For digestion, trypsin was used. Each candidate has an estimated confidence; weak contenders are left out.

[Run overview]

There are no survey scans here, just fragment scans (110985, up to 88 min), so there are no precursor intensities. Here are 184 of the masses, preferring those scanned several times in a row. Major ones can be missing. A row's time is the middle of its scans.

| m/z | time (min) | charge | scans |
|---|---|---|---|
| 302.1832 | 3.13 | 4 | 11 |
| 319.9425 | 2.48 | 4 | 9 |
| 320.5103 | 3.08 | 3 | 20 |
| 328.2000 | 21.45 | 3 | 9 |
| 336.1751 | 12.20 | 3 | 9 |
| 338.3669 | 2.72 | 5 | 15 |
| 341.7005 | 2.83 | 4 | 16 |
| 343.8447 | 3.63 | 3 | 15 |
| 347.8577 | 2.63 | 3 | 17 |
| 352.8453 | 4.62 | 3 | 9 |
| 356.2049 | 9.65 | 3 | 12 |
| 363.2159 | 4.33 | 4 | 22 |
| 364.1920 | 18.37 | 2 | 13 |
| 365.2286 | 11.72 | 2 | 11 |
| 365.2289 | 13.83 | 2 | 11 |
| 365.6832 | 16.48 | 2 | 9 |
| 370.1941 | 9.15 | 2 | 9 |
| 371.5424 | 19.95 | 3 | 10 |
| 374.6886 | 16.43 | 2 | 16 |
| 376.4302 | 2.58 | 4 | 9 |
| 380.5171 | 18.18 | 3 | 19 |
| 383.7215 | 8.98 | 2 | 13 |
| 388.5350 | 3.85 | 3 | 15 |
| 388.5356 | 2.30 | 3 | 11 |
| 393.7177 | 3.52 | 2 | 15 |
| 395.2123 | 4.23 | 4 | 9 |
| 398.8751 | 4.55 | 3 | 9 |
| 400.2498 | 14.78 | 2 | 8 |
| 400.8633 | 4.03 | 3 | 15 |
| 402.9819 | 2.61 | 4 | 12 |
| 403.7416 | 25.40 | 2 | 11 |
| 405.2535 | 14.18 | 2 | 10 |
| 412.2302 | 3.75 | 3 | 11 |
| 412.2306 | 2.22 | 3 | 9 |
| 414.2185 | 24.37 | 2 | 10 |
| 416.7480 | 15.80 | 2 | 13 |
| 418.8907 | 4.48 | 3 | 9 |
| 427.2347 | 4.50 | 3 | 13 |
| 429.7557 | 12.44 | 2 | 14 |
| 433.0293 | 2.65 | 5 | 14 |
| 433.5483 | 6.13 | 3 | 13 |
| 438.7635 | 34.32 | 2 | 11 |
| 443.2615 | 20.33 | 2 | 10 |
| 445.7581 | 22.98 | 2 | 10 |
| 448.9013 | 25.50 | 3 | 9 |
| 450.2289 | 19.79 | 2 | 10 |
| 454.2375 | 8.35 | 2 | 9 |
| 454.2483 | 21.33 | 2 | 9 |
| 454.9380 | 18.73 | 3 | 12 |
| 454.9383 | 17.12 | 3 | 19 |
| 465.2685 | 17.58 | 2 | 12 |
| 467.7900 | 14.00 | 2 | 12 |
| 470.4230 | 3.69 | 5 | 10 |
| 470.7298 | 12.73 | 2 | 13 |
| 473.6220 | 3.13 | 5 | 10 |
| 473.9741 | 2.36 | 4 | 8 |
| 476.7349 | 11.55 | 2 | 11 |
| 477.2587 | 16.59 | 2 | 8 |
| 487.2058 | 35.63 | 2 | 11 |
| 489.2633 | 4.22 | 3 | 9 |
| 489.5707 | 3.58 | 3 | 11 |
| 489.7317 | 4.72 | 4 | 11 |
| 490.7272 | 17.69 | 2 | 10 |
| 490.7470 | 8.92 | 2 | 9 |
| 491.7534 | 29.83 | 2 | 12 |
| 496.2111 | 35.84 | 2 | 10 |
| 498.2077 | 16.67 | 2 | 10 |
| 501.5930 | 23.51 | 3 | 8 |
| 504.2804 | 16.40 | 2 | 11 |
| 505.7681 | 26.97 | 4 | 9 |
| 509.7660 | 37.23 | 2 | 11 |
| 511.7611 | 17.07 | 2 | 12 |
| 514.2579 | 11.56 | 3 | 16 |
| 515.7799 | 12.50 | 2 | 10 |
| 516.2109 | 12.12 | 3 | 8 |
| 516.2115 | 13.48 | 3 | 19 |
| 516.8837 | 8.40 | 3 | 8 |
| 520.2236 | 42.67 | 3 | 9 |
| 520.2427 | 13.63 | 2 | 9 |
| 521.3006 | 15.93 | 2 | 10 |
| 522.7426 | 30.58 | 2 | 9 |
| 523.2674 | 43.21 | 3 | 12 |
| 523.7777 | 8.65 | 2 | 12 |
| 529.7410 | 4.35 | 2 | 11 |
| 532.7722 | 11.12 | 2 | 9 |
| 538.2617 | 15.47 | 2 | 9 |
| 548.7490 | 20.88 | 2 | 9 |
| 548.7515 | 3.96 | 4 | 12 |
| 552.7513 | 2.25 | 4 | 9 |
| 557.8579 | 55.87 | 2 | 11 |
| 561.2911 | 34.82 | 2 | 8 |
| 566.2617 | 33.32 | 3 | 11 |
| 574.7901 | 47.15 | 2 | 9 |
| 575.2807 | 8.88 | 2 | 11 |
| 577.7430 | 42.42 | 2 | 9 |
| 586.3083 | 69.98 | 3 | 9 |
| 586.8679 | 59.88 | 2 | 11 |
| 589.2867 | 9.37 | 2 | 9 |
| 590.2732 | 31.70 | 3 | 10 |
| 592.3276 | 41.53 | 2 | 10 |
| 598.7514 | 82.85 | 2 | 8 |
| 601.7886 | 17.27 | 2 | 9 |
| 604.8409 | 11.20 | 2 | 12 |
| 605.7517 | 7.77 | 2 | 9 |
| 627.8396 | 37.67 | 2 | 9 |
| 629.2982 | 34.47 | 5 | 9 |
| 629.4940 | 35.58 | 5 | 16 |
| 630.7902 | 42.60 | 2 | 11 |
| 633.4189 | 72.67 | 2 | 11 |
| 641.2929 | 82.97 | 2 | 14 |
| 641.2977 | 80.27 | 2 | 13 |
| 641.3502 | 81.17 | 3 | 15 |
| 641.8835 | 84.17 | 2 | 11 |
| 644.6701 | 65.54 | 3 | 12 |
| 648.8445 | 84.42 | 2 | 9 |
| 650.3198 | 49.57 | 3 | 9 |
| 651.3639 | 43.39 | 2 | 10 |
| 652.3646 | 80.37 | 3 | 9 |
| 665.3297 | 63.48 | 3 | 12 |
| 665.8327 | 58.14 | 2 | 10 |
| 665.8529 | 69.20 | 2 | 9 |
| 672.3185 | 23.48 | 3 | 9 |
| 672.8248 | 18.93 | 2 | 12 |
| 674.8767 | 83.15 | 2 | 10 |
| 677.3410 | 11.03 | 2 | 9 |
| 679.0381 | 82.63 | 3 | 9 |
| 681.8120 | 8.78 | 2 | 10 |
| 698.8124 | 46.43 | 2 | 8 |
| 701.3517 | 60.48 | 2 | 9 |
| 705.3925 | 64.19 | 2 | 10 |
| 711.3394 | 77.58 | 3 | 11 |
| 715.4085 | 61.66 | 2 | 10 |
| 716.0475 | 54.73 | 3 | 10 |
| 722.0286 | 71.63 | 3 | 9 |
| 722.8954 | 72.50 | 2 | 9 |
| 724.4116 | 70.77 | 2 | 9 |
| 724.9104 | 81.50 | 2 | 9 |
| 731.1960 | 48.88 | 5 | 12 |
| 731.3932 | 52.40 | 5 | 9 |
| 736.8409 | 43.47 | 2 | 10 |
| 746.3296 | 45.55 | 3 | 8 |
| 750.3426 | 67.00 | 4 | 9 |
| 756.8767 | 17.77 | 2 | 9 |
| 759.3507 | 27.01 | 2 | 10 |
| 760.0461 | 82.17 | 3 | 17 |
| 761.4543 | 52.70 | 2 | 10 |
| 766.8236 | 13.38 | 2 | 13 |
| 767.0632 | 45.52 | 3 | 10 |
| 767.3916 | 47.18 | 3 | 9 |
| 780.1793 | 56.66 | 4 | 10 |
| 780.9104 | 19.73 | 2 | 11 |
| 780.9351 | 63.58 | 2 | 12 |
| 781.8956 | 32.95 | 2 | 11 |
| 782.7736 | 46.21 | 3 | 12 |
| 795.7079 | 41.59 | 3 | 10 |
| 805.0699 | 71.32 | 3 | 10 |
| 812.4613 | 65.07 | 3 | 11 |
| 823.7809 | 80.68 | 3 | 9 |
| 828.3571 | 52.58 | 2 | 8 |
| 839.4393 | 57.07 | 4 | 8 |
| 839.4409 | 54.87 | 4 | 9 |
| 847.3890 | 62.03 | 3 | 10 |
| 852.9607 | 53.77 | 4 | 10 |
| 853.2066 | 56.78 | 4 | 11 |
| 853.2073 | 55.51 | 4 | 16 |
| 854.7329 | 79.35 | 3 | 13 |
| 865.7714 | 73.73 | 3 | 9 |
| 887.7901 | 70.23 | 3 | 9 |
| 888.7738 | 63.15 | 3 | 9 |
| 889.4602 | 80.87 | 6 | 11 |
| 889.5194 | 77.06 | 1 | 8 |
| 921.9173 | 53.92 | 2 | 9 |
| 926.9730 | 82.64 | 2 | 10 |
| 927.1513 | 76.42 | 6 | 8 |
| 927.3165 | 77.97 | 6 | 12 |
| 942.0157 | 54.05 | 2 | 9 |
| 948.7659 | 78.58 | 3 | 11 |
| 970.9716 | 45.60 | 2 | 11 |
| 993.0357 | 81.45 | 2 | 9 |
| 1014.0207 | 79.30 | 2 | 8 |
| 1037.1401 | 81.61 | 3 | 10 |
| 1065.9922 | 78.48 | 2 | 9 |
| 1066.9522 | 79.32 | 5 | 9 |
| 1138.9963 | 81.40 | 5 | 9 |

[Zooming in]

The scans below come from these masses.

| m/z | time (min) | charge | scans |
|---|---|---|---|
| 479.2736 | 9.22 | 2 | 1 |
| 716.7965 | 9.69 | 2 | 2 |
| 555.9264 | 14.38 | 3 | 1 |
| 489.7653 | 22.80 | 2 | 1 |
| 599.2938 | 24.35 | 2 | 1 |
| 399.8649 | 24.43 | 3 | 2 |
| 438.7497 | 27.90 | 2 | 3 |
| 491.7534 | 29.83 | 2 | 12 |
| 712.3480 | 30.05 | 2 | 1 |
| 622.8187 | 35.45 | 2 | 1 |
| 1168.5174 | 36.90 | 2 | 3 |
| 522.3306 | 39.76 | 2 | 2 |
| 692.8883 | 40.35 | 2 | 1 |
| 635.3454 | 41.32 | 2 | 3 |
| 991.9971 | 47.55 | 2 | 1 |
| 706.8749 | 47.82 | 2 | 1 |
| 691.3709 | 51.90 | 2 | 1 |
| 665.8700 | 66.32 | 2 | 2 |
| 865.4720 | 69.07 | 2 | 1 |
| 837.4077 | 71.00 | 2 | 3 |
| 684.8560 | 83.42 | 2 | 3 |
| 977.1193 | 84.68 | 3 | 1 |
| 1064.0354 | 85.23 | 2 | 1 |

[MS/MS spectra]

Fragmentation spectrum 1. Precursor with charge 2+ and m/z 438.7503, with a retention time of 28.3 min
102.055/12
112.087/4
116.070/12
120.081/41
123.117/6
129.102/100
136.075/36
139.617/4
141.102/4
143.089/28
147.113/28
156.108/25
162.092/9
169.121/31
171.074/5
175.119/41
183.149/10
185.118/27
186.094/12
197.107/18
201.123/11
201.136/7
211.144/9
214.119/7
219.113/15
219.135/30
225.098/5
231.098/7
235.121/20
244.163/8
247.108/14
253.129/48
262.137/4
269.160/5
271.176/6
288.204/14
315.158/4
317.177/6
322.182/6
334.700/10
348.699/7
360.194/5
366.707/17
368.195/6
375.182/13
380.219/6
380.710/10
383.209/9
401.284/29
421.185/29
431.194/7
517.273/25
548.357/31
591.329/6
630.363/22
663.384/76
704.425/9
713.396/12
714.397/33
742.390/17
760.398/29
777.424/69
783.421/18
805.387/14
Explained peaks: y1+ 175.12 | y2+ 288.20 | y3+ 401.28 | y4+ 548.36 | y5+ 663.38 | y6+ 777.42 | b2+ 214.12 | y2-NH3+ 271.18 | y6-NH3+ 760.40 | imm. R-NH3 112.09 | imm. F 120.08
Peptide call: VNDFIIR, almost certain

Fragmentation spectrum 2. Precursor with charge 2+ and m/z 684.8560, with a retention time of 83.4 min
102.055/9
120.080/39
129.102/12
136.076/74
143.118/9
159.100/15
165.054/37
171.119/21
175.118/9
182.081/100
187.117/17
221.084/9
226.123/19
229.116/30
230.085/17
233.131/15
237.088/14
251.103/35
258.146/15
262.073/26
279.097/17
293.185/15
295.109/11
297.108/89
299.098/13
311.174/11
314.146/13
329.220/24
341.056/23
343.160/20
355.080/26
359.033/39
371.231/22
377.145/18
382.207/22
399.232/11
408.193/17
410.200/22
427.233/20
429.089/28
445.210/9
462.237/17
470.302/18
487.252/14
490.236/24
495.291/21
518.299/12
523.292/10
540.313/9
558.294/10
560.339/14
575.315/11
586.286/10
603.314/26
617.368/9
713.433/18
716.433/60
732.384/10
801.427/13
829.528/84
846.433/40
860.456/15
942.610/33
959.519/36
Explained peaks: y1+ 182.08 | y2+ 297.11 | y3+ 410.20 | b5+ 470.30 | b6+ 617.37 | b7+ 732.38 | b8+ 846.43 | b9+ 959.52 | y2-H2O+ 279.10 | b3-H2O+ 226.12 | internal SGI 258.15 | internal DNI 343.16 | internal SGIL 371.23 | internal FDN 377.15 | imm. F 120.08 | imm. Y 136.08
Peptide call: VSGILFDNIIDY, almost certain

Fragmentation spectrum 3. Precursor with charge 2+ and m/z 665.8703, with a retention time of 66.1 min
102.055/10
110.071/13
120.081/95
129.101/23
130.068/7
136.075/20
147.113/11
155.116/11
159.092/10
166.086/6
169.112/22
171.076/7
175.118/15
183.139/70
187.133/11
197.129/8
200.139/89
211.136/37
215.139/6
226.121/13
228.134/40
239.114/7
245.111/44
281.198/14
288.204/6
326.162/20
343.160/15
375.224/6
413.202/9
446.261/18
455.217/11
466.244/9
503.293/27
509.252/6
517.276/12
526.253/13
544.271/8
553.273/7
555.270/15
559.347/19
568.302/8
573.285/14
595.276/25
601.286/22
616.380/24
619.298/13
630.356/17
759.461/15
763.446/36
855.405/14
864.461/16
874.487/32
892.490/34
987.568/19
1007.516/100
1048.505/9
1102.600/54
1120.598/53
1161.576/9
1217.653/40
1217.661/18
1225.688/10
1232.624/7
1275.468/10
Explained peaks: y1+ 175.12 | y5+ 503.29 | y6+ 616.38 | y7+ 763.45 | y8+ 892.49 | y9+ 1007.52 | y10+ 1120.60 | y11+ 1217.65 | b5+ 568.30 | y8-H2O+ 874.49 | y10-H2O+ 1102.60 | internal PIDE 455.22 | imm. E 102.06 | imm. F 120.08
Peptide call: LPIDEFISLAGR, almost certain
Likely co-fragmented peptide: NLDLDSIIAEVK (2+, m/z 665.36): y1+ 147.11 | b2+ 228.13 | b3+ 343.16 | y3+ 375.22 | y4+ 446.26 | y5+ 559.35 | y7+ 759.46 | y9+ 987.57

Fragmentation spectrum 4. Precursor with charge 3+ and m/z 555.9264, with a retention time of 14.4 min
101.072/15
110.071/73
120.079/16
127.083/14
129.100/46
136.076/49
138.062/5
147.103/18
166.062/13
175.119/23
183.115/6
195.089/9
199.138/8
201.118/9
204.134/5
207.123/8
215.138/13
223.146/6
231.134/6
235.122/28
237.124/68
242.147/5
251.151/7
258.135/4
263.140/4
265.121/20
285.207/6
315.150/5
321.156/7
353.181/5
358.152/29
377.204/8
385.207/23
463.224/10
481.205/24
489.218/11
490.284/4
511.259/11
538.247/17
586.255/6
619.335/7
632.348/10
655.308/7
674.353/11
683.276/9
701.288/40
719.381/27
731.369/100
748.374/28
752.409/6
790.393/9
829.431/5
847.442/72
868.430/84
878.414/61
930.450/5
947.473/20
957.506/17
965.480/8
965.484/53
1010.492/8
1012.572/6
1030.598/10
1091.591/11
Explained peaks: y1+ 175.12 | y5+ 674.35 | y6+ 731.37 | y7+ 868.43 | y8+ 965.48 | b3+ 358.15 | b5+ 586.26 | b6+ 701.29 | y8-H2O+ 947.47 | b6-H2O+ 683.28 | internal HLDD 481.21 | imm. Q 101.07 | imm. H 110.07 | imm. Y 136.08
Peptide call: YGHLDDPHGQEIER, almost certain

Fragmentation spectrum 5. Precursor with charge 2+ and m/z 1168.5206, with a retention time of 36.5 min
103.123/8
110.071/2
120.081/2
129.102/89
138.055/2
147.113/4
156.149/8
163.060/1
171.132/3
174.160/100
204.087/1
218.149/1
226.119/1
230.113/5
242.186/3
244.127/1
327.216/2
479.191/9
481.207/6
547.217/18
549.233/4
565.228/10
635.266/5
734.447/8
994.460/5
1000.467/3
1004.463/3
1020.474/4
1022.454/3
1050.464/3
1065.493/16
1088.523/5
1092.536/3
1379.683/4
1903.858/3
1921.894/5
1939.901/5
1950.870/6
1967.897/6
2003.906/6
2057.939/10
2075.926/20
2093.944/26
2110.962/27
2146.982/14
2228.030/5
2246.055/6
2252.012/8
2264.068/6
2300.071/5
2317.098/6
Explained peaks: no ion series assigned
Peptide call: not identified

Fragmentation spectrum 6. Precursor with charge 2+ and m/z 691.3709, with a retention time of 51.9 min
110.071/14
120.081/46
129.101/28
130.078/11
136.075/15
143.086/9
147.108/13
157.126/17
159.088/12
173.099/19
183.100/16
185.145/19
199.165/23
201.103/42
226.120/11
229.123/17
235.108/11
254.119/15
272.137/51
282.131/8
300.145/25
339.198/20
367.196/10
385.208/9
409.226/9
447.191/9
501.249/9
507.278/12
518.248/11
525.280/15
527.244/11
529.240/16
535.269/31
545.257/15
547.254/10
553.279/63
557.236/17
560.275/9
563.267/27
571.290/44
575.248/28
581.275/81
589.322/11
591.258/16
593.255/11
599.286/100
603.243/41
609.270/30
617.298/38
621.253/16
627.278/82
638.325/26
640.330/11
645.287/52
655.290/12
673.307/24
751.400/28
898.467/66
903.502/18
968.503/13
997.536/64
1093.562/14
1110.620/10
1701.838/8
Explained peaks: y6+ 751.40 | y7+ 898.47 | y8+ 997.54 | y9+ 1110.62 | b4+ 385.21 | y1-H2O+ 129.10 | b4-H2O+ 367.20 | imm. F 120.08 | imm. Y 136.08
Peptide call: EAAIVFINDYVK, highly likely

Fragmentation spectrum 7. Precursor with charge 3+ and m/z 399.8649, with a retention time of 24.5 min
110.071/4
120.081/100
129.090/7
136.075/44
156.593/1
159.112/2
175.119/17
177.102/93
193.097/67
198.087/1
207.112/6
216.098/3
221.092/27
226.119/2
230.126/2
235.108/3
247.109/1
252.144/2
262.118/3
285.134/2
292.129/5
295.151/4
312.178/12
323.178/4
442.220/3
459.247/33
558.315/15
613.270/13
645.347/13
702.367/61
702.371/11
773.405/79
Explained peaks: y1+ 175.12 | y2+ 312.18 | y2++ 156.59 | y3+ 459.25 | y3++ 230.13 | y4+ 558.32 | y5+ 645.35 | y5++ 323.18 | y6+ 702.37 | y7+ 773.41 | b3+ 262.12 | y2-NH3+ 295.15 | y3-NH3+ 442.22 | a2+ 177.10 | internal GY-CO 193.10 | internal AGS-H2O 198.09 | internal YA-CO 207.11 | internal AGS 216.10 | internal GY 221.09 | internal YA 235.11 | internal FH 285.13 | internal GYA 292.13 | imm. H 110.07 | imm. F 120.08 | imm. Y 136.08
Peptide call: GFGYAGSVFHR, almost certain

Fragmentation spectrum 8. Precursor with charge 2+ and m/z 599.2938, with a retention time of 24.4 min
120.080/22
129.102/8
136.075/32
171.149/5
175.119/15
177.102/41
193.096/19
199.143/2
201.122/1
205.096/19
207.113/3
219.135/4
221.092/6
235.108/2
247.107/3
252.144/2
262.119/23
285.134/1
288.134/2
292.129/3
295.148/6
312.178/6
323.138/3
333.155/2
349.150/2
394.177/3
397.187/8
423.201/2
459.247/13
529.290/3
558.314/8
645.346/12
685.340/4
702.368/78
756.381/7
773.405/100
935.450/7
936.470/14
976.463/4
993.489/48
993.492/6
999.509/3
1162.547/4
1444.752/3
The same neutral mass as scan 7, in a different charge state and at about the same time. Shared peaks include that scan's b3+, y1+, y2+, y3+, y4+, y5+, y6+ and y7+.
Explained peaks: y1+ 175.12 | y2+ 312.18 | y3+ 459.25 | y4+ 558.31 | y5+ 645.35 | y6+ 702.37 | y7+ 773.41 | y8+ 936.47 | y9+ 993.49 | b2+ 205.10 | b3+ 262.12 | y2-NH3+ 295.15 | y6-NH3+ 685.34 | y7-NH3+ 756.38 | y9-NH3+ 976.46 | a2+ 177.10 | internal GY-CO 193.10 | internal YA-CO 207.11 | internal GY 221.09 | internal YA 235.11 | internal FH 285.13 | internal GYA 292.13 | internal GYAG 349.15 | imm. F 120.08 | imm. Y 136.08
Peptide call: GFGYAGSVFHR, almost certain

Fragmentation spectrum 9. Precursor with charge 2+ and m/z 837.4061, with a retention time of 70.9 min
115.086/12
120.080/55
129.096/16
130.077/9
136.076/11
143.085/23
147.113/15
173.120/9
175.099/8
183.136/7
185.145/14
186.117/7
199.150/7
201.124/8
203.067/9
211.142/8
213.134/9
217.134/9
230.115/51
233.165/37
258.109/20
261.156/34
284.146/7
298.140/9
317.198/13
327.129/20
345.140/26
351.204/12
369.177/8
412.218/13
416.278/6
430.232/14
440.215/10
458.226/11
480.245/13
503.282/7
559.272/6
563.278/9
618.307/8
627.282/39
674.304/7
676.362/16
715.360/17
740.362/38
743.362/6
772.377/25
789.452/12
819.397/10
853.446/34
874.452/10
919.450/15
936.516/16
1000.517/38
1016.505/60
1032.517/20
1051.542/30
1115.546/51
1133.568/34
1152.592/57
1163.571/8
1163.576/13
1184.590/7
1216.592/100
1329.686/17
Explained peaks: y1+ 147.11 | y3+ 351.20 | y4+ 480.25 | y5+ 627.28 | y6+ 740.36 | y7+ 853.45 | y8+ 1000.52 | y9+ 1115.55 | y10+ 1216.59 | y11+ 1329.69 | b3+ 258.11 | b4+ 345.14 | b5+ 458.23 | b6+ 559.27 | b7+ 674.30 | y5-CH4SO+ 563.28 | y7-CH4SO+ 789.45 | y8-CH4SO+ 936.52 | y9-CH4SO+ 1051.54 | y10-CH4SO+ 1152.59 | b4-H2O+ 327.13 | b5-H2O+ 440.22 | a2+ 115.09 | a3+ 230.12 | a5+ 430.23 | internal SL 201.12 | internal DS 203.07 | imm. F 120.08
Peptide call: AADSLTDFLIM[Oxidation]EGFK, almost certain

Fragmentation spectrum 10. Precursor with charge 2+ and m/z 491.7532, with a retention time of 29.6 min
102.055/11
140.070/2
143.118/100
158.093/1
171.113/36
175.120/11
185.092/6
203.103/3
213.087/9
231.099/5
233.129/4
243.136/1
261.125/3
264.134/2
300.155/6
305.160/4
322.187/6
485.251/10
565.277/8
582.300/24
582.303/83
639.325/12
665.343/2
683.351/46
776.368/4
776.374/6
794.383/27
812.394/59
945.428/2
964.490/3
Explained peaks: y1+ 175.12 | y2+ 322.19 | y3+ 485.25 | y4+ 582.30 | y5+ 683.35 | y6+ 812.39 | b2+ 171.11 | b3+ 300.16 | y1-NH3+ 158.09 | y2-NH3+ 305.16 | y4-NH3+ 565.28 | y5-H2O+ 665.34 | y6-H2O+ 794.38 | a2+ 143.12 | internal ET-CO 203.10 | internal ET-H2O 213.09 | internal ET 231.10 | internal PY-CO 233.13 | internal LE 243.14 | internal PY 261.13 | imm. E 102.06
Peptide call: GLETPYFR, almost certain

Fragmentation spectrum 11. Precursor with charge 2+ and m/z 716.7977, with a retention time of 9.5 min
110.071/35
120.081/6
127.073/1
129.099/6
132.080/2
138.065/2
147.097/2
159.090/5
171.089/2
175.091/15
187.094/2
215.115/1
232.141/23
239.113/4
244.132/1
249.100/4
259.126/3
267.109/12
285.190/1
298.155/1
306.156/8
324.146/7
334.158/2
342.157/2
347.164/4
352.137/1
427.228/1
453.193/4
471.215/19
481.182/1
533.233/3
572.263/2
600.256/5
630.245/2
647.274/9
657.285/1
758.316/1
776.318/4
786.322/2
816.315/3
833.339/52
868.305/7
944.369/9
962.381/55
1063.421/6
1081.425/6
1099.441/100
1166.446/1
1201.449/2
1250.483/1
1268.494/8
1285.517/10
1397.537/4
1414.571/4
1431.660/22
Explained peaks: y2+ 232.14 | y3+ 347.16 | y5+ 533.23 | y6+ 647.27 | y7+ 776.32 | y8+ 833.34 | y9+ 962.38 | y10+ 1099.44 | y11+ 1285.52 | b2+ 334.16 | b3+ 471.22 | b4+ 600.26 | b5+ 657.29 | b6+ 786.32 | b10+ 1201.45 | y2-NH3+ 215.12 | y6-NH3+ 630.25 | y7-H2O+ 758.32 | y8-NH3+ 816.32 | y9-H2O+ 944.37 | y10-H2O+ 1081.43 | y11-NH3+ 1268.49 | a2+ 306.16 | a4+ 572.26 | internal HE-CO 239.11 | internal HE-H2O 249.10 | internal HE 267.11 | internal WH 324.15 | imm. H 110.07 | imm. F 120.08 | imm. W 159.09
Peptide call: FWHEGENGEDGR, almost certain

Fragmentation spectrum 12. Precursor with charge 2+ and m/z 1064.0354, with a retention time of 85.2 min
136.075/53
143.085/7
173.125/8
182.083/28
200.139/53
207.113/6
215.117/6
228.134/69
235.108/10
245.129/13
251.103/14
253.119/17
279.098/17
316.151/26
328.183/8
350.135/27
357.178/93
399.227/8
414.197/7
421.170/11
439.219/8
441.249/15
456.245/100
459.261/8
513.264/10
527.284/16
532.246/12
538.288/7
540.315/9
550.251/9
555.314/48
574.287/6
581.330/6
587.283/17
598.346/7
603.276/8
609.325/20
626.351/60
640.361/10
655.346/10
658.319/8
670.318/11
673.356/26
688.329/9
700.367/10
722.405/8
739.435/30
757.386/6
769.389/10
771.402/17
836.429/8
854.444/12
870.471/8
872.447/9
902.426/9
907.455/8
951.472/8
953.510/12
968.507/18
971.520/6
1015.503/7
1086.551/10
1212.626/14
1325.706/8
Explained peaks: y1+ 182.08 | y2+ 253.12 | b2+ 228.13 | b3+ 357.18 | b4+ 456.25 | b5+ 555.31 | b6+ 626.35 | b7+ 739.44 | b9+ 968.51 | b11+ 1212.63 | b12+ 1325.71 | y2-H2O+ 235.11 | b4-NH3+ 439.22 | b5-NH3+ 538.29 | b6-NH3+ 609.33 | b7-NH3+ 722.41 | b9-NH3+ 951.47 | a2+ 200.14 | internal PF 245.13 | internal DY-CO 251.10 | internal DY 279.10 | internal TVD 316.15 | internal DYA 350.14 | internal EVVA 399.23 | internal AIND 414.20 | internal DYAA 421.17 | internal PFIT 459.26 | internal PFITVD 673.36 | imm. Y 136.08
Peptide call: NIEVVAINDPFITVDYAAY, almost certain

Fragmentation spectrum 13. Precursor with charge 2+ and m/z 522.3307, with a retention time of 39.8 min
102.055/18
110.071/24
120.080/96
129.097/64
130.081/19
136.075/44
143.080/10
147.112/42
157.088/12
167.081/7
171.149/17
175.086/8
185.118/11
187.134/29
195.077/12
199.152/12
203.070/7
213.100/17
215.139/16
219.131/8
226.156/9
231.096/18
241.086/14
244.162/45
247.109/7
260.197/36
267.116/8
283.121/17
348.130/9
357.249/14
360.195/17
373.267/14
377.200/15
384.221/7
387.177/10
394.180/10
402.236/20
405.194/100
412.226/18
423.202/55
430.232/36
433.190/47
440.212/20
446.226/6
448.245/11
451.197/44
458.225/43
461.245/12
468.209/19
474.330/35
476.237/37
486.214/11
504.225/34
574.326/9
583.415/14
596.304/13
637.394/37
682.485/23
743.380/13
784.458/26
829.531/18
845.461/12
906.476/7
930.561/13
Explained peaks: y1+ 147.11 | y2+ 244.16 | y3+ 357.25 | y5+ 583.42 | y6+ 682.49 | y7+ 829.53 | y8+ 930.56 | b2+ 215.14 | b4+ 461.25 | b5+ 574.33 | y2-H2O+ 226.16
Peptide call: ITM[Oxidation]VLILPK, highly likely

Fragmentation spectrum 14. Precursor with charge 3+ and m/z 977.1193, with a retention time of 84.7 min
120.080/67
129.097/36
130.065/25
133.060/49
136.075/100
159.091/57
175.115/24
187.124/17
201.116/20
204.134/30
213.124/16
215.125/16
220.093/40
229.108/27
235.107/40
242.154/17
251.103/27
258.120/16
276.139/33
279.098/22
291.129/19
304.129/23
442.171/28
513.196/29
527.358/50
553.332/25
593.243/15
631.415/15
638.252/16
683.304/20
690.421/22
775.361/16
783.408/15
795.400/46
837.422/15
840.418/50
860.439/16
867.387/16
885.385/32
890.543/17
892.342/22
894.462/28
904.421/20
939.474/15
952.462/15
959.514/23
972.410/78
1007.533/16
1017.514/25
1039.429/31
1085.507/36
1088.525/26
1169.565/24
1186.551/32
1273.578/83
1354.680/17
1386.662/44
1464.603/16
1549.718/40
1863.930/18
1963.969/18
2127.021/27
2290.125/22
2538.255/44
Explained peaks: y7+ 885.39 | y8+ 972.41 | y9+ 1085.51 | y10+ 1186.55 | y11+ 1273.58 | y12+ 1386.66 | y13+ 1549.72 | y13++ 775.36 | y17+ 1963.97 | y18+ 2127.02 | y19+ 2290.13 | b5+ 638.25 | y7-H2O+ 867.39 | a2+ 235.11 | imm. F 120.08 | imm. Y 136.08
Peptide call: DFNNFYYTSLLYLSTISSDEQNHR at M+2, more likely than not or DFNN[Deamidated]FYYTSLLYLSTISSDEQNHR at M+1, less likely

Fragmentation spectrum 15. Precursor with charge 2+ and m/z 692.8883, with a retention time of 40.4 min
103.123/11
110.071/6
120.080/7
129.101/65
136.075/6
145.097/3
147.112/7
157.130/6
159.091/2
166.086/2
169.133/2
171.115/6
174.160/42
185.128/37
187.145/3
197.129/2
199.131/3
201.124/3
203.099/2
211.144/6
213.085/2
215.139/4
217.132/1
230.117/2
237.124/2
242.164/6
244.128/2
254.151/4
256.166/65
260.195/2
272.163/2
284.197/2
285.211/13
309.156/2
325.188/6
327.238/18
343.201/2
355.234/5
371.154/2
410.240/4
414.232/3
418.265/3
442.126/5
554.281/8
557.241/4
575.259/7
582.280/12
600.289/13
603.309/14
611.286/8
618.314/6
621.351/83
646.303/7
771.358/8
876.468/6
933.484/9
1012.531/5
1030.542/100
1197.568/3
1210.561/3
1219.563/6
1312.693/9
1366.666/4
Explained peaks: y1+ 147.11 | y2+ 260.20 | y4+ 418.27 | y8+ 876.47 | y9+ 933.48 | y10+ 1030.54 | b2+ 185.13 | b3+ 256.17 | b4+ 355.23 | y1-H2O+ 129.10 | y10-H2O+ 1012.53 | a4+ 327.24 | internal VPG 254.15 | internal AVPG 325.19 | internal PGSE 371.15
Peptide call: LAAVPGSELESALK, almost certain

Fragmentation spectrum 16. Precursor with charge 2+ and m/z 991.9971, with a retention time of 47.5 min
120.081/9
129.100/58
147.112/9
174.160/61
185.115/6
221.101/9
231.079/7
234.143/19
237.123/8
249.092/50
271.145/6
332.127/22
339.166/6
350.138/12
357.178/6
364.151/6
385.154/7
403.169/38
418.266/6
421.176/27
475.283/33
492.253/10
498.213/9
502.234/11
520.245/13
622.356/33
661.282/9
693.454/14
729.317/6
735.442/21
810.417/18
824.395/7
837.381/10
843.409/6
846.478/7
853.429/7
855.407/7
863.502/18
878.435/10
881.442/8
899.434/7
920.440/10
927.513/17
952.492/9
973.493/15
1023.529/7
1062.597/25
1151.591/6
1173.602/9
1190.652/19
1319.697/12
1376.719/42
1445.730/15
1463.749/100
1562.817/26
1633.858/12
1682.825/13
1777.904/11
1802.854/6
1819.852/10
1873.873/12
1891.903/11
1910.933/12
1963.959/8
Explained peaks: y1+ 147.11 | y2+ 234.14 | y4+ 418.27 | y5+ 475.28 | y6+ 622.36 | y7+ 735.44 | y8+ 863.50 | y10+ 1062.60 | y11+ 1190.65 | y12+ 1319.70 | y13+ 1376.72 | y14+ 1463.75 | y15+ 1562.82 | y16+ 1633.86 | b2+ 249.09 | b3+ 350.14 | b4+ 421.18 | b5+ 520.25 | y8-NH3+ 846.48 | y14-H2O+ 1445.73 | b2-H2O+ 231.08 | b3-H2O+ 332.13 | b4-CH4SO+ 357.18 | b4-H2O+ 403.17 | b5-H2O+ 502.23 | b18-NH3+ 1819.85 | a5+ 492.25 | imm. F 120.08
Peptide call: M[Oxidation]TTAVSGEQAQQLFGALSK, almost certain

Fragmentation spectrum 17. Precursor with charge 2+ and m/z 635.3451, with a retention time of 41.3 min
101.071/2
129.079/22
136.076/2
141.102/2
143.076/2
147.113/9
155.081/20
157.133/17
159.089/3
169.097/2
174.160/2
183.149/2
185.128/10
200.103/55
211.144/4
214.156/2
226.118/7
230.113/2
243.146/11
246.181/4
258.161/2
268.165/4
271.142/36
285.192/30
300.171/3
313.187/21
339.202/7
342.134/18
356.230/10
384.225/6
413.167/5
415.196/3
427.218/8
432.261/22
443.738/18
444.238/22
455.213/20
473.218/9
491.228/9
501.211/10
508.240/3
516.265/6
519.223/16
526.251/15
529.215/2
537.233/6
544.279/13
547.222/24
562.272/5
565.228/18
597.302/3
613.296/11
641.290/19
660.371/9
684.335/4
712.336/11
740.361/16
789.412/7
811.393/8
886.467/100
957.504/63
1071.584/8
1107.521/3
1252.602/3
Explained peaks: y1+ 147.11 | y2+ 246.18 | y3+ 432.26 | y5+ 660.37 | y6+ 789.41 | y7+ 886.47 | y7++ 443.74 | y8+ 957.50 | b3+ 200.10 | b4+ 313.19 | b5+ 384.23 | a2+ 101.07 | a4+ 285.19 | a5+ 356.23 | internal APED 413.17 | internal DIW 415.20 | internal PEDI 455.21 | internal PEDIW 641.29 | internal PEDIWV 740.36
Peptide call: AGAIAPEDIWVK, almost certain

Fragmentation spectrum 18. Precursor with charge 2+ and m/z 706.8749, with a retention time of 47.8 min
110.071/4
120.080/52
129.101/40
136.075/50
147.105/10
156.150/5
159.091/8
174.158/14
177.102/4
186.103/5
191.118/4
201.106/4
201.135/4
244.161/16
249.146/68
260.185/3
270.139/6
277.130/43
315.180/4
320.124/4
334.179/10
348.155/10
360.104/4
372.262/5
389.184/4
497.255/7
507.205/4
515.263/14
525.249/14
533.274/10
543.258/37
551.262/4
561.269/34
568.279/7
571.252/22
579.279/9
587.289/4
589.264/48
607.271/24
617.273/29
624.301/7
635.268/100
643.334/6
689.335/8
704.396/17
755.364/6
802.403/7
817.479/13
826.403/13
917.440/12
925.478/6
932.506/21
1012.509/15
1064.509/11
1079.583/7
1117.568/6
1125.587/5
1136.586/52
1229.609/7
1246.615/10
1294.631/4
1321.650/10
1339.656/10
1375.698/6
Explained peaks: y6+ 704.40 | y7+ 817.48 | y8+ 932.51 | y9+ 1079.58 | y10+ 1136.59 | b3+ 334.18 | internal GFD 320.12 | imm. F 120.08 | imm. Y 136.08
Peptide call: YLGFDLSTQQLK, more likely than not

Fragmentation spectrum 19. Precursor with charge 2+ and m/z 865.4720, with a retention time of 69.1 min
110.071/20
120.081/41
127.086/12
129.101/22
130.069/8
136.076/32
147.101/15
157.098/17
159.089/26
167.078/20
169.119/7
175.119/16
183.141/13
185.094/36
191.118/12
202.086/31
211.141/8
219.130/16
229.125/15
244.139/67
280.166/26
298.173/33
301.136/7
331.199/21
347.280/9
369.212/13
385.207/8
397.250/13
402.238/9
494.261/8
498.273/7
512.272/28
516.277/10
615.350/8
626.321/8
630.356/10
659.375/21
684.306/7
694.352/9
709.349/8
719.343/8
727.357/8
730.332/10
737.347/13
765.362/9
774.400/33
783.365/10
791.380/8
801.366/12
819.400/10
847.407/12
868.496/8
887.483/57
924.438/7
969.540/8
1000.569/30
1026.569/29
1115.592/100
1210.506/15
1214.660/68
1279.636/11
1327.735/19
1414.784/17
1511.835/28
Explained peaks: y3+ 331.20 | y6+ 659.38 | y7+ 774.40 | y8+ 887.48 | y9+ 1000.57 | y10+ 1115.59 | y11+ 1214.66 | y12+ 1327.74 | y13+ 1414.78 | y14+ 1511.84 | b5+ 516.28 | b6+ 615.35 | y1-H2O+ 129.10 | b5-H2O+ 498.27 | a2+ 191.12 | internal APSL 369.21 | internal PSLVD 512.27 | imm. F 120.08
Peptide call: FAPSLVDIIDTNISPK, almost certain

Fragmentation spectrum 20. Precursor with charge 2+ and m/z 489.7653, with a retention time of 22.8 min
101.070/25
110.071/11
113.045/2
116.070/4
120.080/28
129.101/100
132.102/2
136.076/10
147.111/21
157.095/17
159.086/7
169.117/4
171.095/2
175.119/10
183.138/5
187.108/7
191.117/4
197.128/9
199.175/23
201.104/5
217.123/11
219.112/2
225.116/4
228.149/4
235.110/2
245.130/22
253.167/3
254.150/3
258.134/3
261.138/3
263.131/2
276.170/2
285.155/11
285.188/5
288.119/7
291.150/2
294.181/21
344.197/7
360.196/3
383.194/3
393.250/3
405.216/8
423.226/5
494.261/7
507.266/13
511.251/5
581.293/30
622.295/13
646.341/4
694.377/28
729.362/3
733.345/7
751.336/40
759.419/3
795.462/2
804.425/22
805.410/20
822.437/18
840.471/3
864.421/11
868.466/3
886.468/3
Explained peaks: y1+ 147.11 | y2+ 294.18 | y3+ 423.23 | y4+ 494.26 | y5+ 581.29 | y5++ 291.15 | y6+ 694.38 | y7+ 822.44 | b2+ 157.10 | b3+ 285.16 | y2-H2O+ 276.17 | y3-H2O+ 405.22 | y7-H2O+ 804.43 | y7-NH3+ 805.41 | a2+ 129.10 | internal SAE 288.12 | imm. Q 101.07 | imm. F 120.08
Peptide call: GVQLSAEFK, almost certain
Likely co-fragmented peptide: LLEDFNAR (2+, m/z 489.26): y1+ 175.12 | y3+ 360.20 | y4+ 507.27 | y5+ 622.30 | y6+ 751.34 | y7+ 864.42

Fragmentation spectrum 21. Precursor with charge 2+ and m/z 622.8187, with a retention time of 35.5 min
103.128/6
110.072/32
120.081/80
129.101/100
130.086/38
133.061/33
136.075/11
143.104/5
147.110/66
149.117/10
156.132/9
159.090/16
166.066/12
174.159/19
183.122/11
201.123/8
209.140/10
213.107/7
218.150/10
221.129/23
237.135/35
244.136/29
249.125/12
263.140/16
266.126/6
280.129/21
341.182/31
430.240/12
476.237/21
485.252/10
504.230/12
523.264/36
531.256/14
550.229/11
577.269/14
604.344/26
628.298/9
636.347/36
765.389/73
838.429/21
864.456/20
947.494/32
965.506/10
Explained peaks: y1+ 133.06 | y2+ 280.13 | b2+ 237.14 | b5+ 523.26 | b6+ 636.35 | b7+ 765.39 | b8+ 864.46 | b9+ 965.51 | b9-H2O+ 947.49 | a2+ 209.14 | internal VT 201.12 | internal TF-CO 221.13 | internal TF 249.13 | imm. H 110.07 | imm. F 120.08
Peptide call: HVTNALEVTFN, almost certain

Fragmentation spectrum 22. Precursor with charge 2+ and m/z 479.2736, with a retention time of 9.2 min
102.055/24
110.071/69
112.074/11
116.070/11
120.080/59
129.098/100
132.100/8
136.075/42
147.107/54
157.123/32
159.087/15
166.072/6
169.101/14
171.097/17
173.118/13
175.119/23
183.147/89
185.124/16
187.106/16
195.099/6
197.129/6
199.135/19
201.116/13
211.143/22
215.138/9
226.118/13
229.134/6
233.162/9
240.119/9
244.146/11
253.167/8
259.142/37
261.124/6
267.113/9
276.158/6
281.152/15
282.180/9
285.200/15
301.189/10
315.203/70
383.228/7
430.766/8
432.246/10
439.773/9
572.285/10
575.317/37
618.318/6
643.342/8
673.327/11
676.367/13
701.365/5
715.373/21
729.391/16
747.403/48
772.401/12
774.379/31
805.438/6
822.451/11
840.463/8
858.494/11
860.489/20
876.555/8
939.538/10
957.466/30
Explained peaks: y3+ 315.20 | y5+ 575.32 | y6+ 676.37 | y7+ 747.40 | y8+ 860.49 | b2+ 211.14 | b3+ 282.18 | b4+ 383.23 | b6+ 643.34 | y7-H2O+ 729.39 | a2+ 183.15 | imm. Y 136.08
Peptide call: PIATPYPAK, almost certain

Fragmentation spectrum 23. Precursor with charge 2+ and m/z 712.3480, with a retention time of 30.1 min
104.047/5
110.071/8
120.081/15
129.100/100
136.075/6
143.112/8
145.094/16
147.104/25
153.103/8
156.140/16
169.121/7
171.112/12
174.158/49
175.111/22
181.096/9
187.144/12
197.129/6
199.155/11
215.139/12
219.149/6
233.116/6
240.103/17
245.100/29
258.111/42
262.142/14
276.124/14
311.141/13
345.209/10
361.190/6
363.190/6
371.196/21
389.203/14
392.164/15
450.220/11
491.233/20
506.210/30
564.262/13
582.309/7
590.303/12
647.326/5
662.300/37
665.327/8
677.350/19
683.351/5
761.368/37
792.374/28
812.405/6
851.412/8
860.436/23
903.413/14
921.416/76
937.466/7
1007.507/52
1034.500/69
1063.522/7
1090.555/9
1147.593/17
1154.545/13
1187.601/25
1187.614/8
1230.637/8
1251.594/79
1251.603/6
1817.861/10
Explained peaks: y3+ 363.19 | y4+ 450.22 | y5+ 564.26 | y6+ 677.35 | y7+ 792.37 | y8+ 921.42 | y9+ 1034.50 | y10+ 1147.59 | b4+ 389.20 | y8-H2O+ 903.41 | y11-H2O+ 1230.64 | b3-H2O+ 258.11 | b4-H2O+ 371.20
Peptide call: SSTLIEDLNSSEK at M+1, highly likely

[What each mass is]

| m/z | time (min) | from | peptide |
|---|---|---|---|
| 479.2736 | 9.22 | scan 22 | PIATPYPAK |
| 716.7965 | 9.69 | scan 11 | FWHEGENGEDGR |
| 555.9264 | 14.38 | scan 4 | YGHLDDPHGQEIER |
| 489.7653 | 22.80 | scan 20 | GVQLSAEFK |
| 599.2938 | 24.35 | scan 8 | GFGYAGSVFHR |
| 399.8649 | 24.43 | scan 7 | GFGYAGSVFHR |
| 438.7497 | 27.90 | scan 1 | VNDFIIR |
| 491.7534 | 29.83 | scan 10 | GLETPYFR |
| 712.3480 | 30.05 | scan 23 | SSTLIEDLNSSEK at M+1 |
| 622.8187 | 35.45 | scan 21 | HVTNALEVTFN |
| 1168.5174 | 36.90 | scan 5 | unassigned |
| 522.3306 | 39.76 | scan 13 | ITM[Oxidation]VLILPK |
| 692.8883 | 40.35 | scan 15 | LAAVPGSELESALK |
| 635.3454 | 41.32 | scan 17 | AGAIAPEDIWVK |
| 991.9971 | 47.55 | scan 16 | M[Oxidation]TTAVSGEQAQQLFGALSK |
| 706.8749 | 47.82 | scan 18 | YLGFDLSTQQLK (uncertain) |
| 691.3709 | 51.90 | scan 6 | EAAIVFINDYVK |
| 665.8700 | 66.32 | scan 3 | LPIDEFISLAGR |
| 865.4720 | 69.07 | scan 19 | FAPSLVDIIDTNISPK |
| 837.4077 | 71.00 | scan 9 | AADSLTDFLIM[Oxidation]EGFK |
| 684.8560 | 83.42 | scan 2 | VSGILFDNIIDY |
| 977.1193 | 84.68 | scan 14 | DFNNFYYTSLLYLSTISSDEQNHR at M+2 (uncertain) |
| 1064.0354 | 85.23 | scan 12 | NIEVVAINDPFITVDYAAY |